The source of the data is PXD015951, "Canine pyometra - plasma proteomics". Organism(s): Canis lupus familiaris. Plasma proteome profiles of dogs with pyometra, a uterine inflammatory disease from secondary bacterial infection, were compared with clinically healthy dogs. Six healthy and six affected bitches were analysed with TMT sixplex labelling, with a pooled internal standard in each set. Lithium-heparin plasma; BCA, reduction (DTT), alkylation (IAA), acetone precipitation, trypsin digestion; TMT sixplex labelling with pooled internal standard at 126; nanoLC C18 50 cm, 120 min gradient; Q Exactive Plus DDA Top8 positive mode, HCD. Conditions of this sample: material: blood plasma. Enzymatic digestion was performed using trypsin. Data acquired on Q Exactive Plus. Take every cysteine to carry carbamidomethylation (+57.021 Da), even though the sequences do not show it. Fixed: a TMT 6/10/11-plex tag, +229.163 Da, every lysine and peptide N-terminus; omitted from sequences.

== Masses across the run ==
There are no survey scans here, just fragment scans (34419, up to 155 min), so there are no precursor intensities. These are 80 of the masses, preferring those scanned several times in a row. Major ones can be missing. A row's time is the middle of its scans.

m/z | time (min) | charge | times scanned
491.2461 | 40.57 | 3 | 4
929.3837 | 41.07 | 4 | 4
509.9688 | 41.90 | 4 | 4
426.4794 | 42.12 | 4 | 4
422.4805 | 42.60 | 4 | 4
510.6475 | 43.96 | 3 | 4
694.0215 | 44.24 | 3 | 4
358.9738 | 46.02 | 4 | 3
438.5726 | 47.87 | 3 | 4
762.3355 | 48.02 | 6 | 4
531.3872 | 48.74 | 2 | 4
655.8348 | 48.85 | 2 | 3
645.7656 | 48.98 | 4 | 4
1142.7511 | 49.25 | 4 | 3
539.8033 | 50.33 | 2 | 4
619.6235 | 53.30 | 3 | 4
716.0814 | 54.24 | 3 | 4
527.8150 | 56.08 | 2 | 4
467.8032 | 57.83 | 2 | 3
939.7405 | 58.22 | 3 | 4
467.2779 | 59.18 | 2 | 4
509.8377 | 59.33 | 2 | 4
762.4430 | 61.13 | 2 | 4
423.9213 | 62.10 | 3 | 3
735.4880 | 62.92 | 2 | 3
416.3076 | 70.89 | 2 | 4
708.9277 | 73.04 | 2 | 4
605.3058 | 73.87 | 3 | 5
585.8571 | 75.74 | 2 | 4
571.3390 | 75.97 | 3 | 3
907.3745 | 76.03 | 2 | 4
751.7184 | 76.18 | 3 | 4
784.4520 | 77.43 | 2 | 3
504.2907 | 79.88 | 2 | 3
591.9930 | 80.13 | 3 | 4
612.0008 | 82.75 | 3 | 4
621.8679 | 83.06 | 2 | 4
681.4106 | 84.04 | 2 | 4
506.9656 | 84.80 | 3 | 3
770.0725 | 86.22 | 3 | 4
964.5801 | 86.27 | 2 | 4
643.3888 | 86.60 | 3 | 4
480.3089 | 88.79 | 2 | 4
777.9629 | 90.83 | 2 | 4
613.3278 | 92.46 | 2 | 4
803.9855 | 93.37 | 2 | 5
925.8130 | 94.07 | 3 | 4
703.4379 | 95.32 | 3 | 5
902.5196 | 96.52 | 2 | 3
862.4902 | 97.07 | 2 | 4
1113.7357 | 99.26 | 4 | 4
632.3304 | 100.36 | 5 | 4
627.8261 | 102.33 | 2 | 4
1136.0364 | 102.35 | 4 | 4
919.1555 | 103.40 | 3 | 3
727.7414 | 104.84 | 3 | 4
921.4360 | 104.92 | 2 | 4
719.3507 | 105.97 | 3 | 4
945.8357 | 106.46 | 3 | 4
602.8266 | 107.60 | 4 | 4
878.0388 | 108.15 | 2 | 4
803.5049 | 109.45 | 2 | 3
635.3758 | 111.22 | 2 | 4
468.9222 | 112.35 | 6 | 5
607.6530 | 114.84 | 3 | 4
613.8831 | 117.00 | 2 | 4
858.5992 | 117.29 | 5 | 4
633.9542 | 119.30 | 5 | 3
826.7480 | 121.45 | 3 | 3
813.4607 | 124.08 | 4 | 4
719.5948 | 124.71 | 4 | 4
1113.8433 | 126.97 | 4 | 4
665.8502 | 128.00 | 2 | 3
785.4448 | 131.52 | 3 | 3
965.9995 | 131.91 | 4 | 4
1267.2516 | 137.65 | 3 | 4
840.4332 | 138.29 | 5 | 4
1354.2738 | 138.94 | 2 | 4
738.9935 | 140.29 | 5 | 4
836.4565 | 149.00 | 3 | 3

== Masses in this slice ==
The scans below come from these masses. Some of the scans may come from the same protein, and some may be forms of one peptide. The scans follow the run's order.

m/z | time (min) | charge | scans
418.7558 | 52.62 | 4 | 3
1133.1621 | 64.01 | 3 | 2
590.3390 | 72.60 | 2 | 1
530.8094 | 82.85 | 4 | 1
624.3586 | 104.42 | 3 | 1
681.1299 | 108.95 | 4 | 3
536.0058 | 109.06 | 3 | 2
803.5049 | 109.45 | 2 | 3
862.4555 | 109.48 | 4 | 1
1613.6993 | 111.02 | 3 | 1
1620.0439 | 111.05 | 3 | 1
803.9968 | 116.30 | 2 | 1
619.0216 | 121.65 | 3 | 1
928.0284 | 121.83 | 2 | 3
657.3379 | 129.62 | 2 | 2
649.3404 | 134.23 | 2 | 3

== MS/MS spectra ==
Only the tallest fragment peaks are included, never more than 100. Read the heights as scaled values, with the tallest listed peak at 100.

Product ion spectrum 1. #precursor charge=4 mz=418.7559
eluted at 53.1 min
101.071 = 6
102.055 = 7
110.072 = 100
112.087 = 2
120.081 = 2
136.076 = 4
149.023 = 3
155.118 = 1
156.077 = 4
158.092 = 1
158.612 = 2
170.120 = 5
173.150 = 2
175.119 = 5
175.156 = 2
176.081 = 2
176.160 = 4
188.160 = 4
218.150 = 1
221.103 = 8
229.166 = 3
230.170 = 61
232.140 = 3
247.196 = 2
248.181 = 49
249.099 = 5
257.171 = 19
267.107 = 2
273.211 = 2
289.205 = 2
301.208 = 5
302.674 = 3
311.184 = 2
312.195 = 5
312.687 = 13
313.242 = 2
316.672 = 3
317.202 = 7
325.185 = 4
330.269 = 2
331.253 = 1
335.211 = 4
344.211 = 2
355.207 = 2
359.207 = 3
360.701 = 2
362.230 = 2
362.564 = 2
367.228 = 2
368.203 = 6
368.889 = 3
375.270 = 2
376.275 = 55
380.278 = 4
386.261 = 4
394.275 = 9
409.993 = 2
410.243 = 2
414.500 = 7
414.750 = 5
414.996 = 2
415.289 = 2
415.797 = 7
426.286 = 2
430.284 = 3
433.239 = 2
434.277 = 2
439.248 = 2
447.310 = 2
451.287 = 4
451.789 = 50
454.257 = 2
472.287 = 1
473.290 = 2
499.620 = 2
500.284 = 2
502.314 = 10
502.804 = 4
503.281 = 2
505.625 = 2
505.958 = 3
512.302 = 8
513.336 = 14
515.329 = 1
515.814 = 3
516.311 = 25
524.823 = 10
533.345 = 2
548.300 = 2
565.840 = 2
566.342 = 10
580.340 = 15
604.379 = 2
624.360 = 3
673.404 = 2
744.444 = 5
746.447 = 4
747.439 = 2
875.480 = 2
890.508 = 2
First choice: SLKDEQHK
P(correct): 0.99
From: Lipocalin/cytosolic fatty-acid binding domain-containing protein (A0A8C0NNL4)
Marked peaks:
y1	376.275
y2	513.336
y2 2+	257.171
b1	317.202
b2	430.284
b3 2+	394.275
b4 2+	451.789
b5 2+	516.311
b6 2+	580.340
y3-NH3	624.360
y3-NH3 2+	312.687
a1	289.205
precursor-NH3 4+	414.500
internal KD	473.290
immonium Q	101.071
immonium E	102.055
immonium H	110.072
intact tag	230.170
precursor-NH3 4+ M+1	414.750

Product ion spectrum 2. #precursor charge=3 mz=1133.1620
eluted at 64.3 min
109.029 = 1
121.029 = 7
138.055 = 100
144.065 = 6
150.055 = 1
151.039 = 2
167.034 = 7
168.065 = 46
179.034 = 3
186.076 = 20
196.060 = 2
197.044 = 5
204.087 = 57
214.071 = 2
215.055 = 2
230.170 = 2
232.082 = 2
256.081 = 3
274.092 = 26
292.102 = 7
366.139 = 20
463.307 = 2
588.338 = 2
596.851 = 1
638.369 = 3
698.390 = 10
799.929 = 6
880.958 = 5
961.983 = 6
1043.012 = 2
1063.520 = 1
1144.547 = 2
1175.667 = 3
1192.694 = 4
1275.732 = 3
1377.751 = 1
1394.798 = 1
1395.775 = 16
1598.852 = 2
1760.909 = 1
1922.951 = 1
First choice: no confident match

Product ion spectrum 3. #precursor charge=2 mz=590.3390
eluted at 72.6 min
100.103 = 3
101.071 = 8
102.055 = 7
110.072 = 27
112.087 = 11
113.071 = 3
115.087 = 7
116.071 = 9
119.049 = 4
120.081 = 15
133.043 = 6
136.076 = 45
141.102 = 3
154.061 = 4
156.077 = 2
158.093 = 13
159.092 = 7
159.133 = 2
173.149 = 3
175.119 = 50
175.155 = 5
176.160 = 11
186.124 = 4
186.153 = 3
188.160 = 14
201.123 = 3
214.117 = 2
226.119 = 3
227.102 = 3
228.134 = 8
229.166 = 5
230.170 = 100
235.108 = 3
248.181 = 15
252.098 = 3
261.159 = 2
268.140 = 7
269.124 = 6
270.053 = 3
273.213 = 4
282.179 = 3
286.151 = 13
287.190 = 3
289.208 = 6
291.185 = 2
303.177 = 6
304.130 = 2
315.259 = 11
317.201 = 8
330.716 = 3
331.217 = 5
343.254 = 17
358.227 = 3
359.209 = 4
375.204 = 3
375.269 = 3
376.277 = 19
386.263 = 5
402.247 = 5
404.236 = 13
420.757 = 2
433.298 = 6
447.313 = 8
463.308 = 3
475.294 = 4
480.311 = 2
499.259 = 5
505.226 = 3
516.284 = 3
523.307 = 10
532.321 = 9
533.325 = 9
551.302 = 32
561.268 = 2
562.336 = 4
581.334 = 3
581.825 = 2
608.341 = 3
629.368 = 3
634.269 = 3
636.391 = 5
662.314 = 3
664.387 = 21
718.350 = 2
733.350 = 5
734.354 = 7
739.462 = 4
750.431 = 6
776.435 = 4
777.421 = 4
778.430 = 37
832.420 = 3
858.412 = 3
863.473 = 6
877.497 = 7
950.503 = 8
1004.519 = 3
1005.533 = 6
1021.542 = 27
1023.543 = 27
First choice: SSFLNVQR
P(correct): 0.99
From: Lipocalin/cytosolic fatty-acid binding domain-containing protein (A0A8C0NNL4)
Marked peaks:
y1	175.119
y2	303.177
y3	402.247
y4	516.284
y5	629.368
y6	776.435
y7	863.473
b1	317.201
b2	404.236
b3	551.302
b4	664.387
b5	778.430
b6	877.497
y1-NH3	158.093
y2-NH3	286.151
y4-NH3	499.259
a1	289.208
a3	523.307
a4	636.391
a5	750.431
precursor-H2O 2+	581.334
precursor-NH3 2+	581.825
internal FLN	375.204
immonium Q	101.071
immonium R-NH3	112.087
immonium F	120.081
intact tag	230.170

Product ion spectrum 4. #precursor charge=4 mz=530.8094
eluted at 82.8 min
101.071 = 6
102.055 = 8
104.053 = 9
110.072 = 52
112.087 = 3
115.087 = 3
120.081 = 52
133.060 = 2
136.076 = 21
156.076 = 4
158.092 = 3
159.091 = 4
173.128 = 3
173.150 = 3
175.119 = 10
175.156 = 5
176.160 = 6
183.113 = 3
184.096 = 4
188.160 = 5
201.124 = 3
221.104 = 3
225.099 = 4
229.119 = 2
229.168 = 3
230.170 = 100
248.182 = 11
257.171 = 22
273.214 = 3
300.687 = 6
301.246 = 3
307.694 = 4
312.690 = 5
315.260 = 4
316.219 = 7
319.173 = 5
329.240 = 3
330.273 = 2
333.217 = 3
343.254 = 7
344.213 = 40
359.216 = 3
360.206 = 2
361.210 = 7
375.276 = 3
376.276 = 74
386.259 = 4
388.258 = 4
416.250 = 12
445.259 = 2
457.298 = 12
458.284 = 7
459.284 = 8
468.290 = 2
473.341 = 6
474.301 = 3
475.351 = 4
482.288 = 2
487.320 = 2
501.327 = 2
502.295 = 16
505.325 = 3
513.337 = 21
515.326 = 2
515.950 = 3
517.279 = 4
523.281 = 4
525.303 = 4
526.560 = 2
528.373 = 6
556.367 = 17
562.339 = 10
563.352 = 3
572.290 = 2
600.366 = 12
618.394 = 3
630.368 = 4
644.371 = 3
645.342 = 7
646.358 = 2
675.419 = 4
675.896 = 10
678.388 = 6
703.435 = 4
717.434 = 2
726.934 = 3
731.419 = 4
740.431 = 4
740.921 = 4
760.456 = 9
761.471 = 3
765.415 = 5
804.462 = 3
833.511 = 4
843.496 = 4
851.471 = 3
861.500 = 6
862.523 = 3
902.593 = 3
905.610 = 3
Against scan 1, this peptide measures about 448.21 Da heavier. The peaks in common include that scan's y1, y2 and y2 2+. Moved by the same mass, divided by the ion's charge: scan 1's b1 to 765.415 (b5 here), b3 2+ to 618.394 (b7 2+ here), b4 2+ to 675.896 (b8 2+ here), b5 2+ to 740.431 (b9 2+ here), b6 2+ to 804.462 (b10 2+ here).
First choice: MLGFSLKDEQHK
P(correct): 0.99
From: Lipocalin/cytosolic fatty-acid binding domain-containing protein (A0A8C0NNL4)
Marked peaks:
y1	376.276
y2	513.337
y2 2+	257.171
b1	361.210
b2	474.301
b4	678.388
b5	765.415
b7 2+	618.394
b8 2+	675.896
b9 2+	740.431
b10 2+	804.462
y3-NH3 2+	312.690
b9-H2O 2+	731.419
a1	333.217
precursor-NH3 4+	526.560
immonium Q	101.071
immonium E	102.055
immonium M	104.053
immonium H	110.072
immonium F	120.081
intact tag	230.170

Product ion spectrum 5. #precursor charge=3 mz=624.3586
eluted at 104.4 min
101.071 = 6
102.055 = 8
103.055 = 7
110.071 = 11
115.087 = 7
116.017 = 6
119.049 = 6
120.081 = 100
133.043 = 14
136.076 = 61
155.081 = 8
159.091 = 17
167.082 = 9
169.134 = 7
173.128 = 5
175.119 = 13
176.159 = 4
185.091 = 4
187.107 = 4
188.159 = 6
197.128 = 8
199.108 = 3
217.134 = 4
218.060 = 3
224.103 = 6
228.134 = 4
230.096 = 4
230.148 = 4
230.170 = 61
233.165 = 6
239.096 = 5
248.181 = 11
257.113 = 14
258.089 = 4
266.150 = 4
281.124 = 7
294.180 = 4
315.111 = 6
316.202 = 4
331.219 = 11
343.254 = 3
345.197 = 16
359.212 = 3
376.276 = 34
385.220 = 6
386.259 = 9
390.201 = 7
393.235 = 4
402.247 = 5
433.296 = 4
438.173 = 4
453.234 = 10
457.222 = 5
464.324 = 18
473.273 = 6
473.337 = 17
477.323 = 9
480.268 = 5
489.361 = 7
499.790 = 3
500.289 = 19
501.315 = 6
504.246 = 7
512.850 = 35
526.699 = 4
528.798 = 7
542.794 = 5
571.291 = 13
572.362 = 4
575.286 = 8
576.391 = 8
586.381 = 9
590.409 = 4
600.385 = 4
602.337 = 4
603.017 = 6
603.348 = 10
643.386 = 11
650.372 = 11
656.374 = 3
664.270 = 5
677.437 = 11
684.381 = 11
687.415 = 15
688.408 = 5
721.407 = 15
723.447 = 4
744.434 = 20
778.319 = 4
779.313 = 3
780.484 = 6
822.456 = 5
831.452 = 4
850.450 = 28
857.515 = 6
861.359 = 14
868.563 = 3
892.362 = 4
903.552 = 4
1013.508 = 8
First choice: DPELFM[Oxidation]LGFSLK
P(correct): 0.80
Other possibilities: another sequence or form (0.20)
From: Lipocalin/cytosolic fatty-acid binding domain-containing protein (A0A8C0NNL4), if the peptide is right
Marked peaks:
y1	376.276
y2	489.361
y3	576.391
y5	780.484
b1	345.197
b3	571.291
b4	684.381
b5	831.452
precursor-CH4SO 3+	603.017
internal ELF	390.201
immonium E	102.055
immonium F	120.081
intact tag	230.170
precursor-CH4SO 3+ M+1	603.348

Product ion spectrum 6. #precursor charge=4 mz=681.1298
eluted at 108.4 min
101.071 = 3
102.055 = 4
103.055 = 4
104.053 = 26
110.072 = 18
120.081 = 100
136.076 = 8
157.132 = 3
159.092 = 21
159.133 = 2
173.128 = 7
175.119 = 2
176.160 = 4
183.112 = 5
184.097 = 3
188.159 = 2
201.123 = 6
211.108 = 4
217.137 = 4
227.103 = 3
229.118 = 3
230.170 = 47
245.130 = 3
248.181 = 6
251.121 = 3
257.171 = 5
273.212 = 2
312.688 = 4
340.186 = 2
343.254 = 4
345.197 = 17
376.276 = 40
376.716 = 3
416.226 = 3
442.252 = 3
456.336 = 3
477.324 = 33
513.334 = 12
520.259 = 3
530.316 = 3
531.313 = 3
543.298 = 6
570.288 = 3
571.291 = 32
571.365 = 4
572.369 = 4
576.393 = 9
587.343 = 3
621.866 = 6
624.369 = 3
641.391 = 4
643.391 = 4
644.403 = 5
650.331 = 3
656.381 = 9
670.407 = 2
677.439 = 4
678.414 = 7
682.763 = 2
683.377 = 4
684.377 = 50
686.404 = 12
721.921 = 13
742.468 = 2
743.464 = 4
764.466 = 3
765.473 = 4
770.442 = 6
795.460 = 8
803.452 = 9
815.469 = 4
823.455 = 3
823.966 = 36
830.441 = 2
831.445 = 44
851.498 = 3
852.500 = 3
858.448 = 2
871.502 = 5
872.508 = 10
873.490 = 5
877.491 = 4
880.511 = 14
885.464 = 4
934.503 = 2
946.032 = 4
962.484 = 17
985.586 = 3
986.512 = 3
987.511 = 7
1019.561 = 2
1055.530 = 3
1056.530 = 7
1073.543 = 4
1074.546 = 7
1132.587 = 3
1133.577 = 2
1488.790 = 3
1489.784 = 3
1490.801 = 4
Compared with scan 4, this peptide measures about 601.28 Da heavier. The peaks in common include scan 4's y1, y2 and y2 2+. Shifted by that mass: scan 4's b1 to 962.484 (b6 here).
First choice: DPELFMLGFSLKDEQHK
P(correct): 0.99
From: Lipocalin/cytosolic fatty-acid binding domain-containing protein (A0A8C0NNL4)
Marked peaks:
y1	376.276
y2	513.334
y2 2+	257.171
y3	641.391
y4	770.442
y5	885.464
y6 2+	621.866
y7 2+	678.414
y8 2+	721.921
y9 2+	795.460
y10 2+	823.966
y11 2+	880.511
y11 3+	587.343
y12 2+	946.032
y13 2+	1019.561
b1	345.197
b2	442.252
b3	571.291
b4	684.377
b5	831.445
b6	962.484
b8	1132.587
y3-NH3	624.369
y3-NH3 2+	312.688
y4-H2O 2+	376.716
y11-H2O 2+	871.502
a3	543.298
a4	656.381
a5	803.452
internal SL-CO	173.128
internal SL-H2O	183.112
internal SL	201.123
internal ML-CO	217.137
internal PE	227.103
internal ML	245.130
internal PEL	340.186
immonium Q	101.071
immonium E	102.055
immonium M	104.053
immonium H	110.072
immonium F	120.081
intact tag	230.170
Looks chimeric with: LLDNWDSLSSTVTK [z=3] - b2 456.336, y2 477.324, b3 571.365, y3 576.393, y4 677.439, y5 764.466, y6 851.498, b6 986.512, b7 1073.543

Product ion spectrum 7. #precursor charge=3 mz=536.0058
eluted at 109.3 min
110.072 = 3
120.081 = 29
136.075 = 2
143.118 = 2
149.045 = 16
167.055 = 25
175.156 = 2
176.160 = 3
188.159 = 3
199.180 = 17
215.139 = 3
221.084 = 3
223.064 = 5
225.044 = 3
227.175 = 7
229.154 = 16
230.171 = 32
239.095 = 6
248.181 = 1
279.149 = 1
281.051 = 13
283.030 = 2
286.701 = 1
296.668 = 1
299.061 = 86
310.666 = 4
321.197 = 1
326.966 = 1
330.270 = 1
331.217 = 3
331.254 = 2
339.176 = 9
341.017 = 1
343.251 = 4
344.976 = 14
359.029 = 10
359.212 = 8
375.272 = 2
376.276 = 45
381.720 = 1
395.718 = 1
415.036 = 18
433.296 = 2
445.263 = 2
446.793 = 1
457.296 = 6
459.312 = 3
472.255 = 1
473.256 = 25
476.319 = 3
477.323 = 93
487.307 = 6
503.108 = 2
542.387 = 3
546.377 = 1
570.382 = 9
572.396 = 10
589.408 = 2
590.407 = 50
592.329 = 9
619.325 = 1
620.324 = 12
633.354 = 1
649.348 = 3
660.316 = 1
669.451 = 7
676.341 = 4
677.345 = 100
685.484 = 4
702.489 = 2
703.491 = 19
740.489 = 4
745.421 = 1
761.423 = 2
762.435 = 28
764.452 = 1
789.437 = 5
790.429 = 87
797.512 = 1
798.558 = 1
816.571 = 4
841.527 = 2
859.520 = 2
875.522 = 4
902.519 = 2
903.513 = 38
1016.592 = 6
First choice: ENFGILLLTK
P(correct): 0.99
From: Lipocalin/cytosolic fatty-acid binding domain-containing protein (A0A8C0NNL4)
Marked peaks:
y1	376.276
y2	477.323
y3	590.407
y4	703.491
y5	816.571
b1	359.212
b2	473.256
b3	620.324
b4	677.345
b5	790.429
b6	903.513
b7	1016.592
y2-H2O	459.312
y3-H2O	572.396
y3-H2O 2+	286.701
y4-H2O	685.484
y5-H2O	798.558
b4-NH3	660.316
a1	331.217
a2	445.263
a3	592.329
a4	649.348
a5	762.435
a6	875.522
internal IL-CO	199.180
internal LT	215.139
internal IL	227.175
immonium F	120.081
intact tag	230.171

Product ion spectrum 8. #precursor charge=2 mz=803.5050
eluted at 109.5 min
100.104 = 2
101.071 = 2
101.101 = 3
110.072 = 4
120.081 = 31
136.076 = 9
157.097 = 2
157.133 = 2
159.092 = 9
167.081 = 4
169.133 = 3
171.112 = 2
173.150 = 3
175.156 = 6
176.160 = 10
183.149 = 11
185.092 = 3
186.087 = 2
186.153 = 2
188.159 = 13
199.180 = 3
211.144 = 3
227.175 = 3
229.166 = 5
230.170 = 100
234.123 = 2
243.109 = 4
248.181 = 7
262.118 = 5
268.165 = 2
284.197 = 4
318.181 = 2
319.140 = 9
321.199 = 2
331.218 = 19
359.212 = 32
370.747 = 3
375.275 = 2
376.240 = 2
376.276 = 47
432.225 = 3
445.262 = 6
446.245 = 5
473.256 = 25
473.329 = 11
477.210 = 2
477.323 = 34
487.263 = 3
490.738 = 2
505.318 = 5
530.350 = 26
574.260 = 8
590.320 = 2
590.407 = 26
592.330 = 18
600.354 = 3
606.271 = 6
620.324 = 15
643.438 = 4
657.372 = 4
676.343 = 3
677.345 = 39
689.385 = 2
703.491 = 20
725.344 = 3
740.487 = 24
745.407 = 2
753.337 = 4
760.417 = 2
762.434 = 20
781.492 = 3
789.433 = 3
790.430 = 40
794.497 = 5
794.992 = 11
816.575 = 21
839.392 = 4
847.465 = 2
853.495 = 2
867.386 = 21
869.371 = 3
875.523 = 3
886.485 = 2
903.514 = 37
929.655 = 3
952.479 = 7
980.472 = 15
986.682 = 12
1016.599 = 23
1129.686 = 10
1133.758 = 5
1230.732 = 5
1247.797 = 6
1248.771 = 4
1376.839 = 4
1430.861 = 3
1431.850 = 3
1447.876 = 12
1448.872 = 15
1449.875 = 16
The same neutral mass as scan 7, at another charge and at about the same time. Shared peaks include that scan's b5, b6, b7, y1, y2, y3, y4 and y5.
First choice: ENFGILLLTK
P(correct): 0.99
From: Lipocalin/cytosolic fatty-acid binding domain-containing protein (A0A8C0NNL4)
Marked peaks:
y1	376.276
y2	477.323
y3	590.407
y4	703.491
y5	816.575
y6	929.655
y7	986.682
y8	1133.758
y9	1247.797
b1	359.212
b2	473.256
b3	620.324
b4	677.345
b5	790.430
b6	903.514
b7	1016.599
b8	1129.686
b9	1230.732
b6-NH3	886.485
a1	331.218
a2	445.262
a3	592.330
a5	762.434
a6	875.523
precursor-H2O 2+	794.497
precursor-NH3 2+	794.992
internal GI	171.112
internal IL-CO	199.180
internal IL	227.175
internal NF-CO	234.123
internal NF	262.118
internal GIL	284.197
internal FGI	318.181
internal NFG	319.140
internal NFGI	432.225
immonium F	120.081
intact tag	230.170

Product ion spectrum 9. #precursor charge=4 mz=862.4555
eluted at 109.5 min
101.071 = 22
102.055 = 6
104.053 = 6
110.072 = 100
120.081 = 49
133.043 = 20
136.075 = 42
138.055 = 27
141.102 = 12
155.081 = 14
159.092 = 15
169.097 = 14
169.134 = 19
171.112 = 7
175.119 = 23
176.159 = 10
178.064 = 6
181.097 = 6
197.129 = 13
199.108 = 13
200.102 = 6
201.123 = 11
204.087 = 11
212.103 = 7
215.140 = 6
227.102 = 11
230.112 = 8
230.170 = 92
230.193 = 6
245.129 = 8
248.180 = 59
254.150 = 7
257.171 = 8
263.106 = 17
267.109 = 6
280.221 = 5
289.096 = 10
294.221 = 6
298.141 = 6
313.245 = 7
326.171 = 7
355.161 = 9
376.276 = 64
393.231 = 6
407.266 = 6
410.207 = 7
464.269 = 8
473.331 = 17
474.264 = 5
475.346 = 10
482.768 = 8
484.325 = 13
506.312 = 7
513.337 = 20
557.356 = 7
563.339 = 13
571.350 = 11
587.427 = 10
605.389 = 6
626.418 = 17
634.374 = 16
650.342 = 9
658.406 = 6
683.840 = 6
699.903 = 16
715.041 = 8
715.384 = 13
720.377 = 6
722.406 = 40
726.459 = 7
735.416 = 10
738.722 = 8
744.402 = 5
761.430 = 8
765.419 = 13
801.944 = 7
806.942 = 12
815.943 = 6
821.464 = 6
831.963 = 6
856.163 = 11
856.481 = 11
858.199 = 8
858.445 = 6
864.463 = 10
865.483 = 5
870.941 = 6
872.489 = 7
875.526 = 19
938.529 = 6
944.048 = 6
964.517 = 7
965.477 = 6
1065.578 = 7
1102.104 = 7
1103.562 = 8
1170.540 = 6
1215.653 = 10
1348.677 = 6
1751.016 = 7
First choice: KPEVTQEQMTVFH[Oxidation]EALACMDLHK via the M+1 peak
P(correct): 0.85
Other possibilities: KPEVTQEQMTVFHEALACM[Oxidation]DLHK via the M+1 peak (0.10)
From: Lipocalin/cytosolic fatty-acid binding domain-containing protein (A0A8C0NNL4)
Marked peaks, assuming the first:
y1	376.276
y2	513.337
y2 2+	257.171
y3	626.418
y5	872.489
y7	1103.562
b1	587.427
b1 2+	294.221
b3 2+	407.266
b6 2+	571.350
b8 2+	699.903
b9 2+	765.419
b10 2+	815.943
b11 2+	865.483
b14 3+	720.377
b10-H2O 2+	806.942
b11-H2O 2+	856.481
internal PEV	326.171
immonium Q	101.071
immonium E	102.055
immonium M	104.053
immonium H	110.072
immonium F	120.081
immonium C(cam)	133.043
intact tag	230.170

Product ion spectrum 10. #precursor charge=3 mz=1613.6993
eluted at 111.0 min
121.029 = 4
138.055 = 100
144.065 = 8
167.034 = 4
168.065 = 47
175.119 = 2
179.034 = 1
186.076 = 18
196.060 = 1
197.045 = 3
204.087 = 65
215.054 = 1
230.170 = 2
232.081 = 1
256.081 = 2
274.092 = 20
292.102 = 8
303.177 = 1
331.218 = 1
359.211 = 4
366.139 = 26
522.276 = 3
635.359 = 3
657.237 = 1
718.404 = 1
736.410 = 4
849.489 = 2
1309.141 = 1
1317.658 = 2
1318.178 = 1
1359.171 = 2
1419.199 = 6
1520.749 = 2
First choice: EYLTIGNQCVYNSSFLNVQR, carrying an N-glycan of composition HexNAc4Hex5NeuAc2 (+2204.772 Da) at an undetermined site
P(correct): 0.90
From: Lipocalin/cytosolic fatty-acid binding domain-containing protein (A0A8C0NNL4)
Marked peaks:
y1	175.119
y2	303.177
b1	359.211
b2	522.276
b3	635.359
b4	736.410
b5	849.489
a1	331.218
HexNAc fragment oxonium	138.055
HexNAc fragment oxonium	144.065
HexNAc-2H2O oxonium	168.065
HexNAc-H2O oxonium	186.076
HexNAc oxonium	204.087
NeuAc-H2O oxonium	274.092
NeuAc oxonium	292.102
HexHexNAc oxonium	366.139
HexHexNAcNeuAc oxonium	657.237
Y0 2+	1317.658
Y1 2+	1419.199
Y2 2+	1520.749
intact tag	230.170

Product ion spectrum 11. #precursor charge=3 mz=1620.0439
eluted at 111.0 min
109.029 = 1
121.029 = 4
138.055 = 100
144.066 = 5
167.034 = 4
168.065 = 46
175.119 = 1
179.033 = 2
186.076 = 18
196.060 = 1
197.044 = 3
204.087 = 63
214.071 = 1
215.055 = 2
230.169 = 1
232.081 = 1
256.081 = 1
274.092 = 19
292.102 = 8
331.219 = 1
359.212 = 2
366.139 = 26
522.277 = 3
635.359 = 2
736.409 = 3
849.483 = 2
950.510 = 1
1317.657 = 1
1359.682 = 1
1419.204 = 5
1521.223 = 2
First choice: EYLTIGNQCVYNSSFLNVQR, glycosylated (about 2223 Da of glycan, composition uncertain), taking the precursor as the M+1 isotope peak
P(correct): 0.90
From: Lipocalin/cytosolic fatty-acid binding domain-containing protein (A0A8C0NNL4)
Marked peaks:
y1	175.119
y8	950.510
b1	359.212
b2	522.277
b3	635.359
b4	736.409
b5	849.483
a1	331.219
HexNAc fragment oxonium	138.055
HexNAc fragment oxonium	144.066
HexNAc-2H2O oxonium	168.065
HexNAc-H2O oxonium	186.076
HexNAc oxonium	204.087
HexHexNAc oxonium	366.139
Y0 2+	1317.657
Y1 2+	1419.204
intact tag	230.169

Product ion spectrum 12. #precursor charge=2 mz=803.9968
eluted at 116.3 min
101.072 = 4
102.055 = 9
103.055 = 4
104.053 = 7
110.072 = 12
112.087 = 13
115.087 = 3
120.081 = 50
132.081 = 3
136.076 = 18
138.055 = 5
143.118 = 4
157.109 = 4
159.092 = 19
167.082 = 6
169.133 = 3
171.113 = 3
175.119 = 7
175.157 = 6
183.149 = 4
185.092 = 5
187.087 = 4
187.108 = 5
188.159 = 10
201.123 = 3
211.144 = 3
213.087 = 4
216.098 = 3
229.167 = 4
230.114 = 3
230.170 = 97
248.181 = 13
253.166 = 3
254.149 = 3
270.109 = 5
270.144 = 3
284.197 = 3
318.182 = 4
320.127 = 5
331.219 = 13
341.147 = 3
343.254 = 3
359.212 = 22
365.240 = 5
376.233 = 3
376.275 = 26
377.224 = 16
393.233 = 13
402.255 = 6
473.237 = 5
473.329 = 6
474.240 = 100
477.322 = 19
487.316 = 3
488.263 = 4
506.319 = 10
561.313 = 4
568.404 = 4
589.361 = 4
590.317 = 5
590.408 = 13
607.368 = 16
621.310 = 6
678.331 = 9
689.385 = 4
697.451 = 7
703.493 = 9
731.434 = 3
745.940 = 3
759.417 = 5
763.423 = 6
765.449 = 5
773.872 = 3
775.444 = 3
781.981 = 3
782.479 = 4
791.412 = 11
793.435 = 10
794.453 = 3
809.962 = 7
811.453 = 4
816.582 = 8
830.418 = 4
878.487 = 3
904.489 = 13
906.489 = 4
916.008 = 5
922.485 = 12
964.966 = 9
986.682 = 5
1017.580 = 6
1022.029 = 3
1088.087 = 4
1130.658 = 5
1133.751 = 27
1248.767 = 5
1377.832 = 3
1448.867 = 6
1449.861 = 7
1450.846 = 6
Relative to scan 7, the neutral mass is about 0.98 Da heavier. The peaks in common include that scan's b1, y1, y2, y3, y4 and y5. Shifted by that mass: that scan's b2 to 474.240, b3 to 621.310, b4 to 678.331, b5 to 791.412, b6 to 904.489.
First choice: EN[Deamidated]FGILLLTK
P(correct): 0.99
From: Lipocalin/cytosolic fatty-acid binding domain-containing protein (A0A8C0NNL4)
Marked peaks:
y1	376.275
y2	477.322
y3	590.408
y4	703.493
y5	816.582
y7	986.682
y8	1133.751
y9	1248.767
b1	359.212
b2	474.240
b3	621.310
b4	678.331
b5	791.412
b6	904.489
b7	1017.580
b8	1130.658
a1	331.219
a5	763.423
internal GIL	284.197
internal FGI	318.182
immonium E	102.055
immonium F	120.081
intact tag	230.170

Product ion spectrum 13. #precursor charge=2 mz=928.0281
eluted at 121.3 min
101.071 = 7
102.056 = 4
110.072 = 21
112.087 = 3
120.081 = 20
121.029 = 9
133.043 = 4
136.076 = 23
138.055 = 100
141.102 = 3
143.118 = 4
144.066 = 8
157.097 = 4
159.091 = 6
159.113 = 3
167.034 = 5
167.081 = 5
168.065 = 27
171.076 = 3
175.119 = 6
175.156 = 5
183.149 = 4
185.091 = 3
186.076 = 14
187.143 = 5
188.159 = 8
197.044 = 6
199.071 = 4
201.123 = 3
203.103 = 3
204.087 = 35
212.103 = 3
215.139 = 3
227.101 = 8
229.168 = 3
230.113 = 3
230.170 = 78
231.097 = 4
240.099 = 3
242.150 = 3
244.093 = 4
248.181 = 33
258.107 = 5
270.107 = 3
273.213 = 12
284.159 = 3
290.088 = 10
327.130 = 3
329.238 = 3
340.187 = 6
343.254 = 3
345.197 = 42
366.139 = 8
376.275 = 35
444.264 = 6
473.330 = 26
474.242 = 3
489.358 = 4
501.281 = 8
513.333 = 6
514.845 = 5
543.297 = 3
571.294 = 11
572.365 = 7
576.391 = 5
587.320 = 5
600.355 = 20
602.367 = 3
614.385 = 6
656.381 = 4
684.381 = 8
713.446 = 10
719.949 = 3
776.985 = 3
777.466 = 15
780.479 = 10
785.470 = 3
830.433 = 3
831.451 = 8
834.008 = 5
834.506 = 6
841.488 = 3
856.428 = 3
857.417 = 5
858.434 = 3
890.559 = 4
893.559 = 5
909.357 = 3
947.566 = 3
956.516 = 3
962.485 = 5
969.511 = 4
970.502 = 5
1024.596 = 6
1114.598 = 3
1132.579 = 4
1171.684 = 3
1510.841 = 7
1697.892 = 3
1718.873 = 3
Compared with scan 6, this peptide measures about 866.45 Da lighter. Shared peaks include scan 6's b1, b3, b4, b5, b6, b8 and y1.
First choice: DPELFMLGFSLK
P(correct): 0.99
From: Lipocalin/cytosolic fatty-acid binding domain-containing protein (A0A8C0NNL4)
Marked peaks:
y1	376.275
y2	489.358
y3	576.391
y5	780.479
y6	893.559
y7	1024.596
y8	1171.684
y11	1510.841
b1	345.197
b3	571.294
b4	684.381
b5	831.451
b6	962.485
b8	1132.579
b8-H2O	1114.598
a3	543.297
a4	656.381
internal PEL	340.187
immonium E	102.056
immonium F	120.081
intact tag	230.170

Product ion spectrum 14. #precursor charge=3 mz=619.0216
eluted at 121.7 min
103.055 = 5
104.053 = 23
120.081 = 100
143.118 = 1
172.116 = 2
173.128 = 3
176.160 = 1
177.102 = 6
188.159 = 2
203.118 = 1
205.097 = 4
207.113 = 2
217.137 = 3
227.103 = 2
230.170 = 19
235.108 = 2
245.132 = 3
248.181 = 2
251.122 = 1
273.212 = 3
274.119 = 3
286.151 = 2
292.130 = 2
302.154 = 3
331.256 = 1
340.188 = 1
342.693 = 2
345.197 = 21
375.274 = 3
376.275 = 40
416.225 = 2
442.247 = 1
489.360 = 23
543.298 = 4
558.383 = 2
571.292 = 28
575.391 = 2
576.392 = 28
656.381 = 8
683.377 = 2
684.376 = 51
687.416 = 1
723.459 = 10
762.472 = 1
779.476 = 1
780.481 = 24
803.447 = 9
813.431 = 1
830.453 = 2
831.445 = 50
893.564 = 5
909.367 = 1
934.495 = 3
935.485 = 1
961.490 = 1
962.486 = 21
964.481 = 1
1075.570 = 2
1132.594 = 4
The same neutral mass as scan 13, in a different charge state and at about the same time. The peaks in common include that scan's b5, b6, b8, y1, y2, y3, y5 and y6.
First choice: DPELFMLGFSLK
P(correct): 0.99
From: Lipocalin/cytosolic fatty-acid binding domain-containing protein (A0A8C0NNL4)
Marked peaks:
y1	376.275
y2	489.360
y3	576.392
y4	723.459
y5	780.481
y6	893.564
b1	345.197
b2	442.247
b3	571.292
b4	684.376
b5	831.445
b6	962.486
b7	1075.570
b8	1132.594
y3-H2O	558.383
y5-H2O	762.472
b5-H2O	813.431
a3	543.298
a4	656.381
a5	803.447
a6	934.495
internal GF-CO	177.102
internal GF	205.097
internal FS-CO	207.113
internal ML-CO	217.137
internal PE	227.103
internal FS	235.108
internal ML	245.132
internal GFS-H2O	274.119
internal GFS	292.130
internal MLG	302.154
internal PEL	340.188
immonium M	104.053
immonium F	120.081
intact tag	230.170

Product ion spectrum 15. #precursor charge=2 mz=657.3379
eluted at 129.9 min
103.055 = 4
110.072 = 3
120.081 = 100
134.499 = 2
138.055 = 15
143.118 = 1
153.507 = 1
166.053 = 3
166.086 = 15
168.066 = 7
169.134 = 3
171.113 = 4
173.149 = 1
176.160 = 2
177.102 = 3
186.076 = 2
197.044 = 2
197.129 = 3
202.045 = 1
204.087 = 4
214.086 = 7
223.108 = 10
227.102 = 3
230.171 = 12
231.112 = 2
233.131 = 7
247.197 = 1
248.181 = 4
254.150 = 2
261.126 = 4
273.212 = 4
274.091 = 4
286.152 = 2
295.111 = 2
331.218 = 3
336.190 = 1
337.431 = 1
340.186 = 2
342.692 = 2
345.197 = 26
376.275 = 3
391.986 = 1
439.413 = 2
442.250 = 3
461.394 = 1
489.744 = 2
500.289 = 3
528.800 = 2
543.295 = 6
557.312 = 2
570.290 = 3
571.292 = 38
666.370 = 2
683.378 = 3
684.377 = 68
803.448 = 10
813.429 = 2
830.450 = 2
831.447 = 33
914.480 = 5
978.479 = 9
Against scan 13, the neutral mass is about 541.38 Da lighter. Shared peaks include that scan's b1, b3, b4 and b5.
First choice: DPELFM[Oxidation]LGF
P(correct): 0.99
From: Lipocalin/cytosolic fatty-acid binding domain-containing protein (A0A8C0NNL4)
Marked peaks:
y1	166.086
y2	223.108
y3	336.190
b1	345.197
b2	442.250
b3	571.292
b4	684.377
b5	831.447
b6	978.479
b4-H2O	666.370
b5-H2O	813.429
b6-CH4SO	914.480
a3	543.295
a5	803.448
internal LG-CO	143.118
internal LG	171.113
internal PE	227.102
internal M[Oxidation]L-CO	233.131
internal M[Oxidation]L	261.126
internal FM[Oxidation]	295.111
internal PEL	340.186
immonium F	120.081
intact tag	230.171

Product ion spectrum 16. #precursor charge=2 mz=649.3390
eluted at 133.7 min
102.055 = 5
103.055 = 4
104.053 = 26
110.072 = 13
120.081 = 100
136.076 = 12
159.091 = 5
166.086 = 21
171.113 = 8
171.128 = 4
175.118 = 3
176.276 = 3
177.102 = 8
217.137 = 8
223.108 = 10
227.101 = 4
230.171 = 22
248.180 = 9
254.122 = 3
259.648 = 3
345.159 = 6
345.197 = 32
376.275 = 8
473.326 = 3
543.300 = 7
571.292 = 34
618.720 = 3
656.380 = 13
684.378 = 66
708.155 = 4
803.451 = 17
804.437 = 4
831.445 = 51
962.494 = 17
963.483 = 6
Against scan 15, the neutral mass is about 16.00 Da lighter. Shared peaks include that scan's b1, b3, b4, b5, y1 and y2. Shifted by that mass: that scan's b6 to 962.494.
First choice: DPELFMLGF
P(correct): 0.99
From: Lipocalin/cytosolic fatty-acid binding domain-containing protein (A0A8C0NNL4)
Marked peaks:
y1	166.086
y2	223.108
b1	345.197
b3	571.292
b4	684.378
b5	831.445
b6	962.494
a3	543.300
a4	656.380
a5	803.451
internal LG	171.113
internal PE	227.101
immonium E	102.055
immonium M	104.053
immonium F	120.081
intact tag	230.171

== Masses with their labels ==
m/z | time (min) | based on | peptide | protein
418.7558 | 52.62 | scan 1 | SLKDEQHK | Lipocalin/cytosolic fatty-acid binding domain-containing protein (A0A8C0NNL4)
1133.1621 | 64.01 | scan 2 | unassigned | -
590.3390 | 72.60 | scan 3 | SSFLNVQR | Lipocalin/cytosolic fatty-acid binding domain-containing protein (A0A8C0NNL4)
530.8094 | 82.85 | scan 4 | MLGFSLKDEQHK | Lipocalin/cytosolic fatty-acid binding domain-containing protein (A0A8C0NNL4)
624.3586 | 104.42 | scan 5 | DPELFM[Oxidation]LGFSLK (uncertain) | Lipocalin/cytosolic fatty-acid binding domain-containing protein (A0A8C0NNL4), if the peptide is right
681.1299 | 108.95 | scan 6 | DPELFMLGFSLKDEQHK | Lipocalin/cytosolic fatty-acid binding domain-containing protein (A0A8C0NNL4)
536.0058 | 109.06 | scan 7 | ENFGILLLTK | Lipocalin/cytosolic fatty-acid binding domain-containing protein (A0A8C0NNL4)
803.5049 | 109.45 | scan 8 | ENFGILLLTK | Lipocalin/cytosolic fatty-acid binding domain-containing protein (A0A8C0NNL4)
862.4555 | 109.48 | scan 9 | KPEVTQEQMTVFH[Oxidation]EALACMDLHK via the M+1 peak (site uncertain) | Lipocalin/cytosolic fatty-acid binding domain-containing protein (A0A8C0NNL4)
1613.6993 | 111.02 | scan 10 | EYLTIGNQCVYNSSFLNVQR, carrying an N-glycan of composition HexNAc4Hex5NeuAc2 (+2204.772 Da) at an undetermined site | Lipocalin/cytosolic fatty-acid binding domain-containing protein (A0A8C0NNL4)
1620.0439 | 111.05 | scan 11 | EYLTIGNQCVYNSSFLNVQR carrying about 2223 Da of N-glycan of unsettled composition, taking the precursor as the M+1 isotope peak | Lipocalin/cytosolic fatty-acid binding domain-containing protein (A0A8C0NNL4)
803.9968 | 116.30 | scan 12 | EN[Deamidated]FGILLLTK | Lipocalin/cytosolic fatty-acid binding domain-containing protein (A0A8C0NNL4)
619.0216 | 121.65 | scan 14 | DPELFMLGFSLK | Lipocalin/cytosolic fatty-acid binding domain-containing protein (A0A8C0NNL4)
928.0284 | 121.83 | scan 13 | DPELFMLGFSLK | Lipocalin/cytosolic fatty-acid binding domain-containing protein (A0A8C0NNL4)
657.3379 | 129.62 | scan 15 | DPELFM[Oxidation]LGF | Lipocalin/cytosolic fatty-acid binding domain-containing protein (A0A8C0NNL4)
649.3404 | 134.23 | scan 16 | DPELFMLGF | Lipocalin/cytosolic fatty-acid binding domain-containing protein (A0A8C0NNL4)

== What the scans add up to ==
- Scans 1, 3, 4, 6, 7, 8, 9, 10, 11, 12, 13, 14, 15 and 16: 9 peptides of Lipocalin/cytosolic fatty-acid binding domain-containing protein (A0A8C0NNL4). These scans cover residues 196-215, 228-254 and 262-284 of its 319 residues. Scan 5 may belong here too.